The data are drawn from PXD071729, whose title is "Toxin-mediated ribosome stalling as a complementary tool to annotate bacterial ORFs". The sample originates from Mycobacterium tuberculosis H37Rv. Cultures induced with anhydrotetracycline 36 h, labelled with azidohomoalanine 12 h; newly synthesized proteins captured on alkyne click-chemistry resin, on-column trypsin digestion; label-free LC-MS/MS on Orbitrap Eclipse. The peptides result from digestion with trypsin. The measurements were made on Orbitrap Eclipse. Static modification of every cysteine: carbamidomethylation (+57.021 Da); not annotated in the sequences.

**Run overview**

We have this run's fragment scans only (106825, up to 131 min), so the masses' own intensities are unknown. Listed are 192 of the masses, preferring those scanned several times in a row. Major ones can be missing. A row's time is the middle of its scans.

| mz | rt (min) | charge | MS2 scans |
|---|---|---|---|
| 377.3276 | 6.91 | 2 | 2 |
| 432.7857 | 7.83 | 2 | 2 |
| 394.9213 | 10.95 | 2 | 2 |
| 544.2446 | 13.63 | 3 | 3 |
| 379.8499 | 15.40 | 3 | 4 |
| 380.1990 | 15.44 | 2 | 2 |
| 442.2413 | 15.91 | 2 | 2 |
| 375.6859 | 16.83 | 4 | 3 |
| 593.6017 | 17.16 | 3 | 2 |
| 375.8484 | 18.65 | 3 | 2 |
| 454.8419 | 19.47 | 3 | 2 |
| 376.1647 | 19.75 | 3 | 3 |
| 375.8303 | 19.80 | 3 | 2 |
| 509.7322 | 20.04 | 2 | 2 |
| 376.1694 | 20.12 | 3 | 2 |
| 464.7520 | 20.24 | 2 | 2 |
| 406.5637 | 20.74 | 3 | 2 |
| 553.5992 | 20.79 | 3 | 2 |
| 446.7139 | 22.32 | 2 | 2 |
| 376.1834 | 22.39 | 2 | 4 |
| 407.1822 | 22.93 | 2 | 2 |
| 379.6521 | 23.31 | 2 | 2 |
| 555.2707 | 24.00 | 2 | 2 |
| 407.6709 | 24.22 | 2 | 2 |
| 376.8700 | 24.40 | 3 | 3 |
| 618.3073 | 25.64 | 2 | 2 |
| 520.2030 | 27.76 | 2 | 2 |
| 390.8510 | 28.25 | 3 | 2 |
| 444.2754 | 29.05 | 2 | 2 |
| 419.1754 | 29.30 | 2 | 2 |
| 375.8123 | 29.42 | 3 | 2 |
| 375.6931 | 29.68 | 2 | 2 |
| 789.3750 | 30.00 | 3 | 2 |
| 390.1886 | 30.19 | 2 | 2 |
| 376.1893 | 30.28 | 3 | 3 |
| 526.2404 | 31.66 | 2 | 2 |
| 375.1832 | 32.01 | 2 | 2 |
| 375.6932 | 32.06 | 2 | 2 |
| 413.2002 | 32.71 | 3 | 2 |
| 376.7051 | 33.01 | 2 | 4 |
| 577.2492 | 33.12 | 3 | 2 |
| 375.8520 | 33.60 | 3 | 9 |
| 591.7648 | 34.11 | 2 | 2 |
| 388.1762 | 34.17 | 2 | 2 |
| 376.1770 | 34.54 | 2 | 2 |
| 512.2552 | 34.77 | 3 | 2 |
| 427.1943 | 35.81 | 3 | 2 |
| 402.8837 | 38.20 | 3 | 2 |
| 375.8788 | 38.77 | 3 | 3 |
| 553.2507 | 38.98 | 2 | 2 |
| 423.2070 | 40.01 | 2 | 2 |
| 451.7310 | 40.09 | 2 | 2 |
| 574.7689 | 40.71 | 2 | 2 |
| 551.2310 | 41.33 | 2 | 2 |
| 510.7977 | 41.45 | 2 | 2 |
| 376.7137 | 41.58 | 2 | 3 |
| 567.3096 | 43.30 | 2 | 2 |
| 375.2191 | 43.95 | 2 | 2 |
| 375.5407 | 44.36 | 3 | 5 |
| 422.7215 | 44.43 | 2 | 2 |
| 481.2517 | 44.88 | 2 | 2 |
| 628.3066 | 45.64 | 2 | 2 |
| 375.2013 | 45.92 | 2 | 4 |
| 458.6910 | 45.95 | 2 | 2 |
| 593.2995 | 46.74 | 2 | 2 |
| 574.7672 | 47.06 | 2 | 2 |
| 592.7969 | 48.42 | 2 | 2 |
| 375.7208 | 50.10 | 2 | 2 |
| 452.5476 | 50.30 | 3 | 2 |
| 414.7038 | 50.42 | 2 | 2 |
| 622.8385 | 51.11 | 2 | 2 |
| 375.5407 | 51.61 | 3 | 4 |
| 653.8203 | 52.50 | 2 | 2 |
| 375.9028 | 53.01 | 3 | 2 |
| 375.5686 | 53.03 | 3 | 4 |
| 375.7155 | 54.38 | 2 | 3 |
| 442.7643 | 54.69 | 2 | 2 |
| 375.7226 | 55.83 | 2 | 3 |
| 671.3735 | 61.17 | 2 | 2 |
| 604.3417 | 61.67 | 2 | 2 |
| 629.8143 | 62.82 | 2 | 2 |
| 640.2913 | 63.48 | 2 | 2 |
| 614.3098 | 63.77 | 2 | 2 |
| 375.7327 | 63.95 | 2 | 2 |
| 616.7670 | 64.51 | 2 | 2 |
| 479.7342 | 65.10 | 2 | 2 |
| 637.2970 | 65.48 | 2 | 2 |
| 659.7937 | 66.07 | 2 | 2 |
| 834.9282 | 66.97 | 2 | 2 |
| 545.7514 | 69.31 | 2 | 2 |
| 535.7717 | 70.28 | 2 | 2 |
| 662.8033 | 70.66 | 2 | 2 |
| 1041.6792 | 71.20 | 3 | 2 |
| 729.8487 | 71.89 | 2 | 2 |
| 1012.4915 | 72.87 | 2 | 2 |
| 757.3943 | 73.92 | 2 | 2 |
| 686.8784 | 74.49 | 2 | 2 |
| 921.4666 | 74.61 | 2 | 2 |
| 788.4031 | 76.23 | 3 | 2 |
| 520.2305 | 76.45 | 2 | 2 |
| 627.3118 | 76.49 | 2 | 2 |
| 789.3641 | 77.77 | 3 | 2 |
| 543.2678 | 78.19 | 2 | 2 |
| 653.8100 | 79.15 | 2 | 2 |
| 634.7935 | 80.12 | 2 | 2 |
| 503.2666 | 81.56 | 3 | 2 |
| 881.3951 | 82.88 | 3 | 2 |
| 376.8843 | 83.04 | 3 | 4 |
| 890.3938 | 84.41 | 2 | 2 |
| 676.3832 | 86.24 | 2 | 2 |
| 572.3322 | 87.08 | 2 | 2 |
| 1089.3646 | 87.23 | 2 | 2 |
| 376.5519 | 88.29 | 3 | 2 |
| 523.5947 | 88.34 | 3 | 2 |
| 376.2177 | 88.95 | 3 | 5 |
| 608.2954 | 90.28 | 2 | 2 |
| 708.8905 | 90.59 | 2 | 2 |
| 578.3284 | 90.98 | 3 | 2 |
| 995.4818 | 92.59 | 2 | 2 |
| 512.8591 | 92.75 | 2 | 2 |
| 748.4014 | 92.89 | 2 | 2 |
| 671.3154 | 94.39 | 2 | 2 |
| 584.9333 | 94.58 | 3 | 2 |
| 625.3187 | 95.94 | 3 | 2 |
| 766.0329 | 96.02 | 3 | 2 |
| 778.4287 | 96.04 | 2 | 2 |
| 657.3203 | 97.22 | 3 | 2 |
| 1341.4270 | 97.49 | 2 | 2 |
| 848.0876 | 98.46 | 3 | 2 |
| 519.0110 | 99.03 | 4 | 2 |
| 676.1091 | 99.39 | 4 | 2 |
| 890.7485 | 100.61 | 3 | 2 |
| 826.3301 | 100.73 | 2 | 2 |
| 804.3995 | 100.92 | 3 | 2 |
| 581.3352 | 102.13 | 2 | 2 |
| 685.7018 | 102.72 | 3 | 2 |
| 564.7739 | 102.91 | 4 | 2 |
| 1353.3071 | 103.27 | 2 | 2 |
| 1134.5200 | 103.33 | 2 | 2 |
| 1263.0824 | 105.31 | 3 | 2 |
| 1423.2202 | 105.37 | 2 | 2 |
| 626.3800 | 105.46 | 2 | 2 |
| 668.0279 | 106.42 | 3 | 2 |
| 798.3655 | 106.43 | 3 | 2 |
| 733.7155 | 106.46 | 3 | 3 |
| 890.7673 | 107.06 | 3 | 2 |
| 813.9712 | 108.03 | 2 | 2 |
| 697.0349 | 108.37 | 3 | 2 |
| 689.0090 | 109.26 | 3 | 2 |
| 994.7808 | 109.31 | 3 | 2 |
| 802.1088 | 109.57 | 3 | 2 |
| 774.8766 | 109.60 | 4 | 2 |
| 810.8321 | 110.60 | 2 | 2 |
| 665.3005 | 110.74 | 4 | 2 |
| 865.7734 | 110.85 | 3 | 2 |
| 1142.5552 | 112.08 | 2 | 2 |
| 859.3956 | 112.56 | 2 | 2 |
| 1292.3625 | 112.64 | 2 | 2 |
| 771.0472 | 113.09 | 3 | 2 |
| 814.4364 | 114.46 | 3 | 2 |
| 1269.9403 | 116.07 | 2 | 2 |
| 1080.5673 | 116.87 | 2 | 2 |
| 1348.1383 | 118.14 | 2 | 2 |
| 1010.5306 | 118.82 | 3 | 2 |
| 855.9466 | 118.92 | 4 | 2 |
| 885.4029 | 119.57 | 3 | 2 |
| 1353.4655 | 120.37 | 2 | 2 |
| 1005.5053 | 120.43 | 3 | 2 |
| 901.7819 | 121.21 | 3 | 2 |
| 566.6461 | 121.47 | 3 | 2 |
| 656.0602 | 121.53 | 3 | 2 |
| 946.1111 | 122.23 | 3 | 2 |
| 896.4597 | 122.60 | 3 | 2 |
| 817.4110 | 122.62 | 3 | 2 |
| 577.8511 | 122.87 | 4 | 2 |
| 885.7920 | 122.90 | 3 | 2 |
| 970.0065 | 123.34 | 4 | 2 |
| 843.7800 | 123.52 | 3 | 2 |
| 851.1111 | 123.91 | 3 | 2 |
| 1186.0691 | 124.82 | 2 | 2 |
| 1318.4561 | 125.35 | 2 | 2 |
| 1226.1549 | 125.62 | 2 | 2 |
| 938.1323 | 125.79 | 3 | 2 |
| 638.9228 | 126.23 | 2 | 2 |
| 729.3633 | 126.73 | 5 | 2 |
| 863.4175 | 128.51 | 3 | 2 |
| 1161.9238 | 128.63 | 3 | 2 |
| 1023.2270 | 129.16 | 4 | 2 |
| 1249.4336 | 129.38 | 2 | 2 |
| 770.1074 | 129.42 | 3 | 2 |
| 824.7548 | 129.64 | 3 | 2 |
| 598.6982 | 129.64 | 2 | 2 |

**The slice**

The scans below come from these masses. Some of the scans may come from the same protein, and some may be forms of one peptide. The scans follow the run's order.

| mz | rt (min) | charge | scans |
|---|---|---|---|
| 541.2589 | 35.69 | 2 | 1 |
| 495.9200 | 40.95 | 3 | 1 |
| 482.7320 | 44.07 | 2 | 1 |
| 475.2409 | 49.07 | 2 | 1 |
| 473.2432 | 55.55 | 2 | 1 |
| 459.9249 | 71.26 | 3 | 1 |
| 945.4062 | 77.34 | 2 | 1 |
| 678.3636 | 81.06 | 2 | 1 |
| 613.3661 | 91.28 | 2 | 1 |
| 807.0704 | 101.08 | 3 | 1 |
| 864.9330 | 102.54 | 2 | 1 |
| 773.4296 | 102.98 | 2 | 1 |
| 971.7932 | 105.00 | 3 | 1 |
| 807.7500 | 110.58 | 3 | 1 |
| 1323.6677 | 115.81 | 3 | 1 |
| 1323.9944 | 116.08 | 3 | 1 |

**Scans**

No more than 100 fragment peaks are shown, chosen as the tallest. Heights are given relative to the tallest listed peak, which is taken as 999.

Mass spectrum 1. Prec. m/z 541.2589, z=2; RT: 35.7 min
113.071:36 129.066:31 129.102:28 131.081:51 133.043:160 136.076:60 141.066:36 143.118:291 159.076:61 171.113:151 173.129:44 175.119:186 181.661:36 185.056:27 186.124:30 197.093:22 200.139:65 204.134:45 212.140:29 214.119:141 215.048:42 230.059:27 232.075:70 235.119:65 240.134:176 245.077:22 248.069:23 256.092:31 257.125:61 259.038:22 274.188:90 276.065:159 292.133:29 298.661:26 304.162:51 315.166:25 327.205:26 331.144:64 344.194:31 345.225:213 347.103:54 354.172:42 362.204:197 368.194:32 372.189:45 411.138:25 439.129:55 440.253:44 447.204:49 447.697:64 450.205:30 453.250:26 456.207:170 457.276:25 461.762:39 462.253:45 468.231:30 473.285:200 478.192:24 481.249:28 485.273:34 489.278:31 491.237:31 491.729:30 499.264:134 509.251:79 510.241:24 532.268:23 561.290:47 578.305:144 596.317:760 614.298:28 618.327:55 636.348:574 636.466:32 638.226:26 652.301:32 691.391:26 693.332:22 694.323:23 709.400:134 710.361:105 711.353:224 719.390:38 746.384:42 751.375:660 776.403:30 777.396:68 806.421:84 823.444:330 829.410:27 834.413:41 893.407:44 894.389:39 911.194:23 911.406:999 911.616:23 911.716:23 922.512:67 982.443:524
Labelled peaks:
y1 +R	175.119
y2 +V	274.188
y3 +A	345.225
y4 +Q	473.285
y5 +Y	636.348
y6 +D	751.375
y7 +C	911.406
y7^2	456.207
y8 +A	982.443
y8^2	491.729
b2 +VA	171.113
b3 +C	331.144
y7-H2O^2	447.204
y7-NH3^2	447.697
a2	143.118
int AC	232.075
int CD-CO	248.069
int CD	276.065
int ACD	347.103
int CDY	439.129
int DYQA	478.192
immonium C(cam)	133.043
immonium Y	136.076
ID: VACDYQAVR [secure]
From: Putative S-adenosyl-L-methionine-dependent methyltransferase Rv0145 (Rv0145, P9WFJ1)
Further peaks fit a co-eluting peptide: GTVNLPHGTGK (2+), giving b2 159.076, y2 204.134, y4 362.204, b4 372.189, b5 485.273, y5 499.264, y6 596.317, y7 709.400, b7 719.390, b8 776.403, y8 823.444, y9 922.512

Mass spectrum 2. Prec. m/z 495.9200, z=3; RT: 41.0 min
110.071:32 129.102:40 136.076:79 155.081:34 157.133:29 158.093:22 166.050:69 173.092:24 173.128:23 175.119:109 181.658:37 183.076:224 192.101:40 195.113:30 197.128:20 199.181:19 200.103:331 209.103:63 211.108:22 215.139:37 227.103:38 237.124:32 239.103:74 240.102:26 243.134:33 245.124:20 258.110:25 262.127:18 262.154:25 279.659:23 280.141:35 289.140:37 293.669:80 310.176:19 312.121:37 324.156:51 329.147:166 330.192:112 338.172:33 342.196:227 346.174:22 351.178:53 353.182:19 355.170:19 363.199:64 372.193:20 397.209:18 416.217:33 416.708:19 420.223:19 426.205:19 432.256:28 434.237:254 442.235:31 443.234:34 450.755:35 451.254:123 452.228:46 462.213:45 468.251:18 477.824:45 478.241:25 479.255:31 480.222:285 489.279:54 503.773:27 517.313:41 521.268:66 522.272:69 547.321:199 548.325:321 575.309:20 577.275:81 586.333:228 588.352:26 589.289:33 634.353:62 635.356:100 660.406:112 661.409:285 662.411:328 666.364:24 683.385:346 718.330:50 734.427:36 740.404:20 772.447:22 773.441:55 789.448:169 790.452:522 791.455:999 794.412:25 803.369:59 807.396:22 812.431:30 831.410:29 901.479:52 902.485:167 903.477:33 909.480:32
Labelled peaks:
y1 +R	175.119
y5	489.279
y6 +P	586.333
y6^2	293.669
y7 +P	683.385
y7^2	342.196
y8 +E	812.431
y9 +P	909.480
y10^2 +P	503.773
b2 +HA	209.103
b3 +A	280.141
b4 +A	351.178
b5 +E	480.222
b6 +P	577.275
b6^2	289.140
b8 +PE	803.369
y1-NH3	158.093
y7-NH3	666.364
y8-H2O	794.412
b5-H2O	462.213
a5	452.228
int EPP	324.156
int PPSA	353.182
immonium H	110.071
ID: HAAAEPPEPPSAGVR [secure]
From: Possible conserved transmembrane alanine and glycine rich protein (Rv2721c, I6XF52)

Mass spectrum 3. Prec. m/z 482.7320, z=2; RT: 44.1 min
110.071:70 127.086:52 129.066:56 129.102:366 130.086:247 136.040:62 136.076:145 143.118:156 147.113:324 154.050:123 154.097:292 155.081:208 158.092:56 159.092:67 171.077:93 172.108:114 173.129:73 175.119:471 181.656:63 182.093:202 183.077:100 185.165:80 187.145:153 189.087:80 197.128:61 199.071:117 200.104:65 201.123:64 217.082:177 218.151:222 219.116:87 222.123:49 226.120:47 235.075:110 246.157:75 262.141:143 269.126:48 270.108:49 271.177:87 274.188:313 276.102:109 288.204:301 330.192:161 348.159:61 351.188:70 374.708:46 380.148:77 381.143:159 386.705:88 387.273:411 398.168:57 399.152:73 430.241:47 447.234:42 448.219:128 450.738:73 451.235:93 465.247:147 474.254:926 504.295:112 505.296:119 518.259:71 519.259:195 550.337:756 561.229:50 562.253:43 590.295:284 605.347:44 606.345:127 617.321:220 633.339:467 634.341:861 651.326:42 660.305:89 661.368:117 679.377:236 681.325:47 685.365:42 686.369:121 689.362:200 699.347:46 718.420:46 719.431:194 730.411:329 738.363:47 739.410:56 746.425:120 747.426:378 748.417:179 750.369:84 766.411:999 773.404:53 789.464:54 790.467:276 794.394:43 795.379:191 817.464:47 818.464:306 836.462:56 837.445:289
Labelled peaks:
y1 +K	147.113
y2 +D	262.141
y3 +W	448.219
y4 +A	519.259
y5 +A	590.295
y6 +V	689.362
b2 +GA	129.066
b3 +M(+15.99)	276.102
y1-H2O	129.102
y1-NH3	130.086
immonium W	159.092
ID: GAM(+15.99)VAAWDK [probable]
From: Possible conserved transmembrane alanine and glycine rich protein (Rv2721c, I6XF52)
Further peaks fit a co-eluting peptide: QASEYVIR (2+), giving y1 175.119, b2 200.104, y2 288.204, y3 387.273, y4 550.337, y5 679.377, y6 766.411, y7 837.445

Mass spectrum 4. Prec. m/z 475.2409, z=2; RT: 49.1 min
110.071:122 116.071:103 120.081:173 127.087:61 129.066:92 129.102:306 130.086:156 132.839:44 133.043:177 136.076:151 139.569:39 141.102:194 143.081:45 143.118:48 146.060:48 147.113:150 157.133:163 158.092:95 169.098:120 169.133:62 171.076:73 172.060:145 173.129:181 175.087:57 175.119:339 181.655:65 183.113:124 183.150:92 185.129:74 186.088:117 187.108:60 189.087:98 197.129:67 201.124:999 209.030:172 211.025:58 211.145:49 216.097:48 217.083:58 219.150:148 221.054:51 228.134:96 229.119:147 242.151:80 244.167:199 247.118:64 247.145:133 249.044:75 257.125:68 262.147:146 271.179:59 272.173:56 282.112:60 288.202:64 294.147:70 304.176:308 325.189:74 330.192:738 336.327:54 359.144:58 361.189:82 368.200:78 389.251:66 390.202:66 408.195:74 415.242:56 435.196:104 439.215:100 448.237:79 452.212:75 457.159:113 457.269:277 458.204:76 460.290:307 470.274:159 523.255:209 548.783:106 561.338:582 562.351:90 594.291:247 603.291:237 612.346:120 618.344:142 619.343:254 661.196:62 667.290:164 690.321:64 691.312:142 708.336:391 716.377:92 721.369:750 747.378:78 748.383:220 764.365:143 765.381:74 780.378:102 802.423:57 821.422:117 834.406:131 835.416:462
Labelled peaks:
y1 +K	147.113
y3 +W(+3.99)D	452.212
y4 +A	523.255
y5 +A	594.291
y6 +N	708.336
y7 +L	821.422
b2 +GA	129.066
b3 +L	242.151
y1-H2O	129.102
y1-NH3	130.086
y6-H2O	690.321
y6-NH3	691.312
ID: GALNAAW(+3.99)DK [uncertain]
From: Possible conserved transmembrane alanine and glycine rich protein (Rv2721c, I6XF52), if the peptide is right

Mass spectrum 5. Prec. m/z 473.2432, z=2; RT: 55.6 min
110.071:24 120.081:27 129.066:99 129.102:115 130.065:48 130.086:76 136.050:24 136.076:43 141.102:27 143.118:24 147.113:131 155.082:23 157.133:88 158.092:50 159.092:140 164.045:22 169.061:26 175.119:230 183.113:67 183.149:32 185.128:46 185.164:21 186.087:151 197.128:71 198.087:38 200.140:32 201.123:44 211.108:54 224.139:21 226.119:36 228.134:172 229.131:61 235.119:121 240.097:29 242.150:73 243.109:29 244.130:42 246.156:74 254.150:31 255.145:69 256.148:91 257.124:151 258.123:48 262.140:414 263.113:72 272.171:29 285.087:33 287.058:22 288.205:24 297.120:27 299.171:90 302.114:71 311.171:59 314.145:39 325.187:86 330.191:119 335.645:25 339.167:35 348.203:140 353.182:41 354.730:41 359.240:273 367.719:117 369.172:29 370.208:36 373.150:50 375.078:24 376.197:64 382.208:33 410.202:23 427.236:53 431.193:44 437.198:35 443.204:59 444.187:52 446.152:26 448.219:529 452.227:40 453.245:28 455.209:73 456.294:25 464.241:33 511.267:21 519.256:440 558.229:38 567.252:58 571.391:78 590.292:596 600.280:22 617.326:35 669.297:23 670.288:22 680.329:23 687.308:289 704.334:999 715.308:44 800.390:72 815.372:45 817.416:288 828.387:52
Labelled peaks:
y1 +K	147.113
y2 +D	262.140
y3 +W	448.219
y4 +A	519.256
y5 +A	590.292
y6 +N	704.334
y7 +L	817.416
b2 +GA	129.066
b3 +L	242.150
y1-H2O	129.102
y1-NH3	130.086
y2-H2O	244.130
y3-NH3	431.193
y6-NH3	687.308
y7-NH3	800.390
b3-H2O	224.139
b4-NH3	339.167
b5-NH3	410.202
precursor-H2O^2	464.241
int AL-CO	157.133
int NA-CO	158.092
int AL	185.128
int NA	186.087
int LN-CO	200.140
int LN	228.134
int NAA	257.124
int AW	258.123
int ALN	299.171
int WD	302.114
int ALNA	370.208
int AWD	373.150
int NAAW	443.204
int AAWD	444.187
immonium W	159.092
ID: GALNAAWDK [secure]
From: Possible conserved transmembrane alanine and glycine rich protein (Rv2721c, I6XF52)

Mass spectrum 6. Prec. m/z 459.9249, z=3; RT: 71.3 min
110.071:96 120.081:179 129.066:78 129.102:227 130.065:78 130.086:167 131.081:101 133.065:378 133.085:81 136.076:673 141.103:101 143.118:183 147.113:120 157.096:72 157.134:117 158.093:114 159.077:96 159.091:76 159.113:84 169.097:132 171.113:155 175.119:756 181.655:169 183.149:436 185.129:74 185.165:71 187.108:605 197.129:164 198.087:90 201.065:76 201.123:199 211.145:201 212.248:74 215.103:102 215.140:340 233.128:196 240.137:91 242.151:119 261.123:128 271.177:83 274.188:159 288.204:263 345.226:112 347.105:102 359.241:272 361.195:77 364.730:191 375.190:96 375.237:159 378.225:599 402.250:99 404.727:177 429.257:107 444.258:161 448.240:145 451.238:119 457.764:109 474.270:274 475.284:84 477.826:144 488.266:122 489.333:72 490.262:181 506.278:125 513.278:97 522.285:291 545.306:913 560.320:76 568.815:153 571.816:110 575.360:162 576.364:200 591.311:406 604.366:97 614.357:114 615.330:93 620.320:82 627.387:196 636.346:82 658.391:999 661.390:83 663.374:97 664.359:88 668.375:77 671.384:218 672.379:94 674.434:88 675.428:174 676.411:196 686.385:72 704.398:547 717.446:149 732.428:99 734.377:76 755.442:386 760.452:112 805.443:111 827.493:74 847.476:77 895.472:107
Labelled peaks:
y1 +R	175.119
y4 +PTA	444.258
y6 +AV	614.357
y7 +G	671.384
y8^2 +H	404.727
y9 +S	895.472
y9^2	448.240
y11^2 +LQ	568.815
b2 +AG	129.066
b3 +I	242.151
y1-NH3	158.093
immonium H	110.071
ID: AGILQSHGAVPTAR [probable]
From: Putative S-adenosyl-L-methionine-dependent methyltransferase Rv0145 (Rv0145, P9WFJ1)
Further peaks fit a co-eluting peptide: YPLADALR (2+), giving b2 261.123, y2 288.204, y3 359.241, y4 474.270, y5 545.306, y6 658.391, y7 755.442

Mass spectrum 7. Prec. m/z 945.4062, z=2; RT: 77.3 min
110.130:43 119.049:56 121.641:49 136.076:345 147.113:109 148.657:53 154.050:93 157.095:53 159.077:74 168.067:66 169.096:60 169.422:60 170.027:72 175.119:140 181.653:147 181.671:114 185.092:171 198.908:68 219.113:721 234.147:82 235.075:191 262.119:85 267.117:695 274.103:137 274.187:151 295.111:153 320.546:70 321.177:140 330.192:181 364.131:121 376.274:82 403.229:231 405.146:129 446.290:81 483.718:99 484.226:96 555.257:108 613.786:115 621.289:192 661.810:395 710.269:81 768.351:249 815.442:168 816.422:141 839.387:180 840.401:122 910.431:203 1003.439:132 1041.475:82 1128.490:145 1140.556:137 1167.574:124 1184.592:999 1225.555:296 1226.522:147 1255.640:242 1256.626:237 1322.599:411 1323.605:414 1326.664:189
Labelled peaks:
y1 +K	147.113
y2 +S	234.147
y3 +S	321.177
y6 +NAD	621.289
y7 +F	768.351
y8 +A	839.387
y9 +A	910.431
y10 +M	1041.475
y11 +S	1128.490
y12 +P	1225.555
y13 +P	1322.599
y13^2	661.810
b2 +YM	295.111
b3-H2O	364.131
a2	267.117
int SAD	274.103
int MSAD	405.146
int PPSMA	484.226
int PPSMAA	555.257
immonium Y	136.076
y13 isotope	1323.605
ID: YMSADPPSMAAFNADSSK [secure]
From: Uncharacterized protein Rv2576c (Rv2576c, P9WL83)

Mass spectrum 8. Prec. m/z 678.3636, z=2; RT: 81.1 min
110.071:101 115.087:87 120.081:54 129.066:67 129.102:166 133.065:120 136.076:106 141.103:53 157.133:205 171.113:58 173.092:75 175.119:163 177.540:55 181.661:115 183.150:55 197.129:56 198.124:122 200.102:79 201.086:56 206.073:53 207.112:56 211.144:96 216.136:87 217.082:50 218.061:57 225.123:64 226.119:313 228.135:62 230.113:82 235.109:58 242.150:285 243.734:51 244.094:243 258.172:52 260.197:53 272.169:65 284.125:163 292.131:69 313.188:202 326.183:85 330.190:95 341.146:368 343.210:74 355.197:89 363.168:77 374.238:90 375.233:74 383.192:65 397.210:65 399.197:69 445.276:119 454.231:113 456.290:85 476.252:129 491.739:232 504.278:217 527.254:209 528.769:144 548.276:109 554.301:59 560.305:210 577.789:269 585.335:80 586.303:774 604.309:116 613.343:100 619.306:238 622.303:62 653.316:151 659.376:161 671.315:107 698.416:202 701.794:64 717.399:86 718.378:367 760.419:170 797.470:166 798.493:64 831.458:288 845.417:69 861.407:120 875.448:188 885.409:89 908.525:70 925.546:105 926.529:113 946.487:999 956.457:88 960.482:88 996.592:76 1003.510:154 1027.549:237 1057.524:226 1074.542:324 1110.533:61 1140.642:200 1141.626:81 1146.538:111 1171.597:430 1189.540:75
Labelled peaks:
y1 +R	175.119
y3 +TV	375.233
y4 +E	504.278
y5 +D	619.306
y6 +V	718.378
y7 +L	831.458
y8 +D	946.487
y9 +Q	1074.542
y10 +P	1171.597
y10^2	586.303
y9-NH3	1057.524
y9-H2O^2	528.769
y10-NH3^2	577.789
a2	157.133
int PQD	341.146
int IPQD	454.231
ID: AIPQDLVDETVR [secure]
From: Putative S-adenosyl-L-methionine-dependent methyltransferase Rv0145 (Rv0145, P9WFJ1)
Further peaks fit a co-eluting peptide: LQAYQLQDAGADTVDANLK (3+), giving b2 242.150, y2 260.197, b3 313.188, y3 374.238, y4 445.276, b4 476.252, y5 560.305, b5 604.309, y6 659.376, b6 717.399, y7 760.419, y8 875.448, b8 960.482, y10 1003.510

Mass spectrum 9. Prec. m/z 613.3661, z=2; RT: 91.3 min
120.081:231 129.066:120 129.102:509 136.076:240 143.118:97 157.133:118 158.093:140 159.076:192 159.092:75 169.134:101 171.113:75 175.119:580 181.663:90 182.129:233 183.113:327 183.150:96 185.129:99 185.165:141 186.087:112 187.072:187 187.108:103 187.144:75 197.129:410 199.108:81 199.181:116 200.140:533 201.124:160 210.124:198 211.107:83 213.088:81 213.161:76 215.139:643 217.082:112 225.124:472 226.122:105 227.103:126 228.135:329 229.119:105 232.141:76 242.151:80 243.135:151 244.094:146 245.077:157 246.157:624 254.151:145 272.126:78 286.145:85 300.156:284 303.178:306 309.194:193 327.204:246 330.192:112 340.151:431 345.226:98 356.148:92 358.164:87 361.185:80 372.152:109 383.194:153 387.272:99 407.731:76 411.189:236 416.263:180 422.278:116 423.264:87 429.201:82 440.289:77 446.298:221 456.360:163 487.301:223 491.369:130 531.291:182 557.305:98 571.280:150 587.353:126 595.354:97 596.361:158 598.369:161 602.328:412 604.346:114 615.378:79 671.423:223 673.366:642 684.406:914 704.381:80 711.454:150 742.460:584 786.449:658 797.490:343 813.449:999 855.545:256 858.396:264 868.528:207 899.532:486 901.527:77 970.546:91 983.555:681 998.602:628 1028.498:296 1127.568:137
Labelled peaks:
y1 +R	175.119
y2 +A	246.157
y3 +D	361.185
y5 +GL	531.291
y6 +A	602.328
y7 +A	673.366
y8 +L	786.449
y9 +I	899.532
y10 +V	998.602
b2 +QV	228.135
b3 +V	327.204
b4 +I	440.289
y1-NH3	158.093
b2-H2O	210.124
b2-NH3	211.107
b3-H2O	309.194
b4-H2O	422.278
b4-NH3	423.264
a2	200.140
int AGL	242.151
ID: QVVILAAGLDAR [secure]
From: Putative S-adenosyl-L-methionine-dependent methyltransferase Rv0145 (Rv0145, P9WFJ1)
Further peaks fit a co-eluting peptide: ELGLPEEIVAR (2+), giving b2 243.135, b3 300.156, y3 345.226, y5 587.353, y7 813.449, y9 983.555

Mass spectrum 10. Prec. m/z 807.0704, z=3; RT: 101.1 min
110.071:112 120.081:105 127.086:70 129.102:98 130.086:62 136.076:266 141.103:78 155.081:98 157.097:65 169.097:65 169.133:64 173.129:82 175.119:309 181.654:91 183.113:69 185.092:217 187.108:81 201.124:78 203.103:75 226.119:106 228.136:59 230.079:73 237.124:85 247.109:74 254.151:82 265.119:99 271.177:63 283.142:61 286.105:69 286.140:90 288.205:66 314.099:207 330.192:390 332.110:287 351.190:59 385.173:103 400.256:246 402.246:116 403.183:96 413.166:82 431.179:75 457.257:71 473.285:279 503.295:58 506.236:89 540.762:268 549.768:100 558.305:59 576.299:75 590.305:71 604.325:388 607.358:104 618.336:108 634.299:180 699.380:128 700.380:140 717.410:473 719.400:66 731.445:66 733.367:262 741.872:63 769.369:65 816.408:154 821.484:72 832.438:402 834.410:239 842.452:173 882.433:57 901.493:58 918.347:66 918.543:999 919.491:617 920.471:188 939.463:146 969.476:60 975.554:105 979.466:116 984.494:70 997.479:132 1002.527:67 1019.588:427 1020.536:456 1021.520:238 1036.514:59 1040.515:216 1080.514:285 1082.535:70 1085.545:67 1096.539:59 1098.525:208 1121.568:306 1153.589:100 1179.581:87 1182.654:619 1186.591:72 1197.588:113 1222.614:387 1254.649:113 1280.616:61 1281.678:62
Labelled peaks:
y1 +R	175.119
y2 +I	288.205
y3 +N	402.246
y4 +A	473.285
y5 +M	604.325
y6 +L	717.410
y7 +D	832.438
y10 +TTS	1121.568
y11 +T	1222.614
b5	506.236
b6 +Q	634.299
b7 +V	733.367
b8 +T	834.410
b9 +Y	997.479
b10 +T	1098.525
b10^2	549.768
b11 +V	1197.588
y2-NH3	271.177
y6-NH3	700.380
b8-H2O	816.408
b9-H2O	979.466
b10-H2O	1080.514
b10-H2O^2	540.762
b11-H2O	1179.581
b12-H2O	1280.616
b14-H2O^2	741.872
a2	185.092
a9	969.476
int PVG	254.151
int PVGHQV	618.336
immonium H	110.071
immonium Y	136.076
ID: DPVGHQVTYTVTTTSDLMANIR [secure]
From: Uncharacterized protein Rv2576c (Rv2576c, P9WL83)

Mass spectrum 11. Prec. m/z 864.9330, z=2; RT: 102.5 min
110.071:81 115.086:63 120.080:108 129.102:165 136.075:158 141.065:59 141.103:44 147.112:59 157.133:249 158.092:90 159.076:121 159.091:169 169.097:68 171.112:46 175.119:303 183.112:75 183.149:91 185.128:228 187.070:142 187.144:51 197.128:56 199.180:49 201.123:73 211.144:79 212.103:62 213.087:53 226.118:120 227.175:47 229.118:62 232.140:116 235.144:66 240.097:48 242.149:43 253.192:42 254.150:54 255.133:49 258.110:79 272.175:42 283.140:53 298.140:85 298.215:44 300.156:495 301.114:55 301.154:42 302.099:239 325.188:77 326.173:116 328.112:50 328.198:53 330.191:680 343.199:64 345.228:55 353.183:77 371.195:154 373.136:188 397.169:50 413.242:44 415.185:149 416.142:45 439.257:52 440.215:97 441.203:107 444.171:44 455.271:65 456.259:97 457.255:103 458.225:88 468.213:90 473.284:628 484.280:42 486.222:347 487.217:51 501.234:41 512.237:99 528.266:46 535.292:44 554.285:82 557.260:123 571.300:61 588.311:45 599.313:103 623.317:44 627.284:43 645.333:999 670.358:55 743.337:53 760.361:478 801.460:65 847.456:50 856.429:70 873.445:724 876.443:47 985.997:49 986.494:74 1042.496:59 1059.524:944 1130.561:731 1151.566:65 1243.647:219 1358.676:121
Labelled peaks:
y1 +R	175.119
y2 +G	232.140
y3 +L	345.228
y4 +Q	473.284
y5 +D	588.311
y6 +G	645.333
y7 +D	760.361
y8 +L	873.445
y9 +W	1059.524
y10 +A	1130.561
y11 +L	1243.647
y12 +D	1358.676
b2 +LA	185.128
b3 +D	300.156
b4 +A	371.195
b5 +D	486.222
b6 +L	599.313
b8 +AW	856.429
y1-NH3	158.092
y3-NH3	328.198
y4-H2O	455.271
y4-NH3	456.259
y7-NH3	743.337
y9-NH3	1042.496
b4-H2O	353.183
b5-H2O	468.213
a2	157.133
a4	343.199
a5	458.225
int AD-CO	159.076
int LG	171.112
int AD	187.070
int DL-CO	201.123
int DL	229.118
int QL	242.149
int ADA	258.110
int GDQ	301.114
int DAD	302.099
int ADAD	373.136
int DADL	415.185
int DGDQ	416.142
immonium W	159.091
ID: LADADLAWLDGDQLGR [secure]
From: Putative S-adenosyl-L-methionine-dependent methyltransferase Rv0145 (Rv0145, P9WFJ1)

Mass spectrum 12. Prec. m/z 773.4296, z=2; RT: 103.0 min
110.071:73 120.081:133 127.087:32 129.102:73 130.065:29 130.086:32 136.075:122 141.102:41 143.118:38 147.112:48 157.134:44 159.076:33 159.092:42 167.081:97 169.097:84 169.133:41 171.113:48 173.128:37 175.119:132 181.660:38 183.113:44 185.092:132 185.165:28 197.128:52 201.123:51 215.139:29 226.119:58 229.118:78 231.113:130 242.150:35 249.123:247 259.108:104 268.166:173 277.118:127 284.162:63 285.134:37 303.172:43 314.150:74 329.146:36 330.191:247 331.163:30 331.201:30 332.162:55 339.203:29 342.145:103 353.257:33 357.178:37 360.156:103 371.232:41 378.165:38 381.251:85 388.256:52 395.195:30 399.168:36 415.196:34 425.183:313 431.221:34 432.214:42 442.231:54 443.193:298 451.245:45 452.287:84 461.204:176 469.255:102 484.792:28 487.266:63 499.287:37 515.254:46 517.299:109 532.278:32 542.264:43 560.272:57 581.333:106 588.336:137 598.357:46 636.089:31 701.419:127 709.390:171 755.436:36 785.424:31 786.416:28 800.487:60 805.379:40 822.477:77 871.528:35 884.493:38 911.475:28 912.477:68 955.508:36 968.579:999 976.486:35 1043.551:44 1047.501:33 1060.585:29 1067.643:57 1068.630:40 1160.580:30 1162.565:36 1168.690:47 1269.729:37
Labelled peaks:
y1 +K	147.112
y3 +QL	388.256
y4 +E	517.299
y5 +A	588.336
y6 +L	701.419
y7 +V	800.487
y8 +A	871.528
y9 +P	968.579
y9^2	484.792
y10 +V	1067.643
y11 +T	1168.690
y12 +T	1269.729
b2 +EF	277.118
b3 +T	378.165
y1-H2O	129.102
y1-NH3	130.086
y3-NH3	371.232
y4-H2O	499.287
b2-H2O	259.108
b3-H2O	360.156
b4-H2O	461.204
b5-H2O	560.272
a2	249.123
int VPA	268.166
int AEQ	329.146
int PAVL	381.251
int LAEQ	442.231
int PAVLA	452.287
int PAVLAE	581.333
immonium F	120.081
ID: EFTTVPAVLAEQLK [secure]
From: Possible conserved transmembrane alanine and glycine rich protein (Rv2721c, I6XF52)

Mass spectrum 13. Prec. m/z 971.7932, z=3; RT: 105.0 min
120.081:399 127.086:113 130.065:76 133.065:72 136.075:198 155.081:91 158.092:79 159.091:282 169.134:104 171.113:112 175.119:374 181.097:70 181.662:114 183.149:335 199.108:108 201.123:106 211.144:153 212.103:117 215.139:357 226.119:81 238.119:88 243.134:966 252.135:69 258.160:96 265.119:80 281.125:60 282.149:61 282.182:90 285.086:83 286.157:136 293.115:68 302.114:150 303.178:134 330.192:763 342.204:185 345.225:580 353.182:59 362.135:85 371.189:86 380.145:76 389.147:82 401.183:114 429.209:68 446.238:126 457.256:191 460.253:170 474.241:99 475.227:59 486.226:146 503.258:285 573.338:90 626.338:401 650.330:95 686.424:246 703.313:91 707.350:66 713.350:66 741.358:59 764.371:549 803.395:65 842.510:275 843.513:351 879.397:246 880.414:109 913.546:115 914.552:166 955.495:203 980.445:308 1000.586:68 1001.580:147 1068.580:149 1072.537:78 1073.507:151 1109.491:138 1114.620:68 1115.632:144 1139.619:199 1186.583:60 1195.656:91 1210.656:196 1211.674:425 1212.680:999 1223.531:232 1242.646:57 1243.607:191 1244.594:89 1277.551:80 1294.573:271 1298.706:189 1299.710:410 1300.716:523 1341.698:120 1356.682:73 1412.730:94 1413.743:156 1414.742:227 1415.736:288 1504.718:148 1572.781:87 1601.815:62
Labelled peaks:
y1 +R	175.119
y4 +PSS	446.238
y5 +G	503.258
y5^2	252.135
y6 +F	650.330
y7 +G	707.350
y8 +G	764.371
y9 +D	879.397
y10 +T	980.445
y11 +E	1109.491
y12 +N	1223.531
y13 +A	1294.573
y15 +PI	1504.718
b2 +YE	293.115
b3 +S	380.145
b8	803.395
y1-NH3	158.092
y4-NH3	429.209
y5-NH3	486.226
y13-NH3	1277.551
b3-H2O	362.135
b4-H2O	475.227
b13-H2O	1244.594
a2	265.119
int GGP	212.103
int PIA	282.182
immonium F	120.081
immonium Y	136.075
ID: YESLGGPVSSDLGFPIANETDGGFGPSSR [secure]
From: Possible conserved transmembrane alanine and glycine rich protein (Rv2721c, I6XF52)
Further peaks fit a co-eluting peptide: LEVWDSPNSAGVIIDAVR (2+), giving b2 243.134, b3 342.204, y3 345.225, y4 460.253, y5 573.338, y6 686.424, y8 842.510, y9 913.546, y10 1000.586, y11 1114.620, y12 1211.674, y13 1298.706, y14 1413.743

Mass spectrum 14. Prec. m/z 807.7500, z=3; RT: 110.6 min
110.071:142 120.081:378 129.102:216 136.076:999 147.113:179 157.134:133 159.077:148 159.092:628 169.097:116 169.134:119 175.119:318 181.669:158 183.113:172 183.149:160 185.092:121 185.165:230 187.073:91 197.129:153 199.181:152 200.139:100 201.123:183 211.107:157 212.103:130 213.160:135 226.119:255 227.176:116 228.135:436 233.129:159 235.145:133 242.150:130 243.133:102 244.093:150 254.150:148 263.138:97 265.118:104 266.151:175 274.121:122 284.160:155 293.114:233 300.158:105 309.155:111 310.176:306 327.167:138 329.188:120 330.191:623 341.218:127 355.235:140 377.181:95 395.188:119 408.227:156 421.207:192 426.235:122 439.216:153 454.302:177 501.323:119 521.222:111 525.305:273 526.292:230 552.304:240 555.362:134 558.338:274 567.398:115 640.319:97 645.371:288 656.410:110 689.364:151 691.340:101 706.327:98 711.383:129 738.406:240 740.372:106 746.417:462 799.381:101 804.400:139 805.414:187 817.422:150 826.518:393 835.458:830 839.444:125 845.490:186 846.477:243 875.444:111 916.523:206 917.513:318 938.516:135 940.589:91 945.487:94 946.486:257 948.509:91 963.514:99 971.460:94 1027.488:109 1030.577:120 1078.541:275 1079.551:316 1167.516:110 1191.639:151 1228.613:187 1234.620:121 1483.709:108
Labelled peaks:
y1 +K	147.113
y2 +Y	310.176
y3 +E	439.216
y4 +L	552.304
y6 +SV	738.406
y7 +P	835.458
y8 +Q	963.514
y9 +D	1078.541
y10 +I	1191.639
b2 +LN	228.135
b7	740.372
b8 +V	839.444
b9 +V	938.516
y1-H2O	129.102
y3-H2O	421.207
y8-NH3	946.486
b2-NH3	211.107
a2	200.139
int PAG	226.119
int PSV-H2O	266.151
int PSV	284.160
int PAGT	327.167
int PAGTV	426.235
int YEID	521.222
int PAGTVV	525.305
immonium Y	136.076
immonium W	159.092
y9 isotope	1079.551
ID: LNWPAGTVVYEIDQPSVLEYK [secure]
From: Putative S-adenosyl-L-methionine-dependent methyltransferase Rv0145 (Rv0145, P9WFJ1)
Further peaks fit a co-eluting peptide: LVGALIVDDDSELYAVTSGGGVIR (3+), giving y1 175.119, b2 213.160, b4 341.218, b5 454.302, y6 558.338, y7 645.371, y8 746.417, y9 845.490, y10 916.523

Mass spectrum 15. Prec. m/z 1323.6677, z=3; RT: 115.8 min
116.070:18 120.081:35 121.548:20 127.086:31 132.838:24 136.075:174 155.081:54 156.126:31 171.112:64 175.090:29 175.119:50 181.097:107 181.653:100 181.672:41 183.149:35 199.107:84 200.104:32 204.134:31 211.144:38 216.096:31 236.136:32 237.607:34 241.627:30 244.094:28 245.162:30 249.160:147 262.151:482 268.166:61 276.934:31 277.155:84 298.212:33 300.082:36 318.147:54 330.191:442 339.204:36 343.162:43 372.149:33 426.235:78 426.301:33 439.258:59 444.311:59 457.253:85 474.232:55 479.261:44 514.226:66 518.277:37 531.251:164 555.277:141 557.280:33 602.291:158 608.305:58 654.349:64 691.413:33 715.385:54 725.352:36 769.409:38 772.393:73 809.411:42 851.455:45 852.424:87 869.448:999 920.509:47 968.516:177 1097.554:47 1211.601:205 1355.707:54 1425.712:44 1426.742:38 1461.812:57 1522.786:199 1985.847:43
Labelled peaks:
y1 +R	175.119
y2 +S	262.151
y4 +PD	474.232
y5 +G	531.251
y6 +A	602.291
y8 +GL	772.393
y9 +P	869.448
y10 +V	968.516
y11 +E	1097.554
y12 +N	1211.601
y15 +PTI	1522.786
b2 +YL	277.155
b11	1355.707
y5-NH3	514.226
y9-NH3	852.424
b13-H2O^2	769.409
a2	249.160
int GP-CO	127.086
int GP	155.081
int LG	171.112
int PT-H2O	181.097
int PL-CO	183.149
int PT	199.107
int GAA	200.104
int PL	211.144
int NE-CO	216.096
int NE	244.094
int GPL	268.166
int YGP	318.147
int PGLA	339.204
int NEV	343.162
int PTIN	426.235
int PLLD	439.258
int PTINE	555.277
int PTINEV	654.349
immonium F	120.081
immonium Y	136.075
ID: YLYGPLLDKYESLGGAADSDLGFPTINEVPGLAGPDSR with an M+1 precursor [probable]
From: Possible conserved transmembrane alanine and glycine rich protein (Rv2721c, I6XF52)

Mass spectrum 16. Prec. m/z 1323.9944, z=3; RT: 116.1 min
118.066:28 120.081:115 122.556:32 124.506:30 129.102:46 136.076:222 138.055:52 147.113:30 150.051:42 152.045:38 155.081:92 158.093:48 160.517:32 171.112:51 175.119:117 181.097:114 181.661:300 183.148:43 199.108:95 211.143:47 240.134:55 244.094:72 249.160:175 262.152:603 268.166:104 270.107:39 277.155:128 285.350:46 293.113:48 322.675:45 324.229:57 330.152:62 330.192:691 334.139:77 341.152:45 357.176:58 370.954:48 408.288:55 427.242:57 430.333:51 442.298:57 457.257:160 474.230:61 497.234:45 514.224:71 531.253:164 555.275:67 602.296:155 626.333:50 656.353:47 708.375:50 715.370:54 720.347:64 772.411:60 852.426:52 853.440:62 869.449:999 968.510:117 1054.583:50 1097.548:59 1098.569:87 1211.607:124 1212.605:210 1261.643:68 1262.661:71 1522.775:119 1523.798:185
Labelled peaks:
y1 +R	175.119
y2 +S	262.152
y4 +PD	474.230
y5 +G	531.253
y6 +A	602.296
y7 +L	715.370
y9 +PG	869.449
y10 +V	968.510
y11 +E	1097.548
y12 +N	1211.607
y15 +PTI	1522.775
b2 +YL	277.155
b4 +YG	497.234
y1-NH3	158.093
y5-NH3	514.224
y9-NH3	852.426
a2	249.160
int GP	155.081
int LG	171.112
int PT-H2O	181.097
int PL-CO	183.148
int PT	199.108
int PL	211.143
int NE	244.094
int GPL	268.166
int GPD	270.107
int YE	293.113
int PLL	324.229
int INE	357.176
int PTINE	555.275
immonium F	120.081
immonium Y	136.076
y12 isotope	1212.605
ID: YLYGPLLDKYESLGGAADSDLGFPTINEVPGLAGPDSR with an M+2 precursor [probable]
From: Possible conserved transmembrane alanine and glycine rich protein (Rv2721c, I6XF52)

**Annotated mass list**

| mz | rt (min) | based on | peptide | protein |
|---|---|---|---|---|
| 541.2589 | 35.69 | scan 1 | VACDYQAVR | Rv0145 |
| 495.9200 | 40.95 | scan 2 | HAAAEPPEPPSAGVR | Possible conserved transmembrane alanine and glycine rich protein (I6XF52) |
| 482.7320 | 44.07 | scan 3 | GAM(+15.99)VAAWDK | Possible conserved transmembrane alanine and glycine rich protein (I6XF52) |
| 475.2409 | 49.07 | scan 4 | GALNAAW(+3.99)DK (only a guess) | Possible conserved transmembrane alanine and glycine rich protein (I6XF52), if the peptide is right |
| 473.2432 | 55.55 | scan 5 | GALNAAWDK | Possible conserved transmembrane alanine and glycine rich protein (I6XF52) |
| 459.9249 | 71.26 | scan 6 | AGILQSHGAVPTAR | Rv0145 |
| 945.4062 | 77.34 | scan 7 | YMSADPPSMAAFNADSSK | Rv2576c |
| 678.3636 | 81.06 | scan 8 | AIPQDLVDETVR | Rv0145 |
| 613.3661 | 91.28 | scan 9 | QVVILAAGLDAR | Rv0145 |
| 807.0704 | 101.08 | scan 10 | DPVGHQVTYTVTTTSDLMANIR | Rv2576c |
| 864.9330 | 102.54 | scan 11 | LADADLAWLDGDQLGR | Rv0145 |
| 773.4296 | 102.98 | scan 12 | EFTTVPAVLAEQLK | Possible conserved transmembrane alanine and glycine rich protein (I6XF52) |
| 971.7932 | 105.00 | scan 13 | YESLGGPVSSDLGFPIANETDGGFGPSSR | Possible conserved transmembrane alanine and glycine rich protein (I6XF52) |
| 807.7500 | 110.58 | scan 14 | LNWPAGTVVYEIDQPSVLEYK | Rv0145 |
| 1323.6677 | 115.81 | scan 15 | YLYGPLLDKYESLGGAADSDLGFPTINEVPGLAGPDSR with an M+1 precursor | Possible conserved transmembrane alanine and glycine rich protein (I6XF52) |
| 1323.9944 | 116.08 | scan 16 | YLYGPLLDKYESLGGAADSDLGFPTINEVPGLAGPDSR with an M+2 precursor | Possible conserved transmembrane alanine and glycine rich protein (I6XF52) |

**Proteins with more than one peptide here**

- Scans 1, 6, 8, 9, 11 and 14: 6 peptides of Putative S-adenosyl-L-methionine-dependent methyltransferase Rv0145 (Rv0145, P9WFJ1). These scans cover residues 62-77, 82-90, 108-119, 123-157 and 285-296 of its 311 residues.
- Scans 2, 3, 5, 12, 13, 15 and 16: 6 peptides of Possible conserved transmembrane alanine and glycine rich protein (Rv2721c, I6XF52). These scans cover residues 92-129, 154-162, 201-214, 283-311, 336-344 and 625-639 of its 699 residues. Scan 4 may belong here too.
- Scans 7 and 10: 2 peptides of Uncharacterized protein Rv2576c (Rv2576c, P9WL83). These scans cover residues 46-85 of its 154 residues.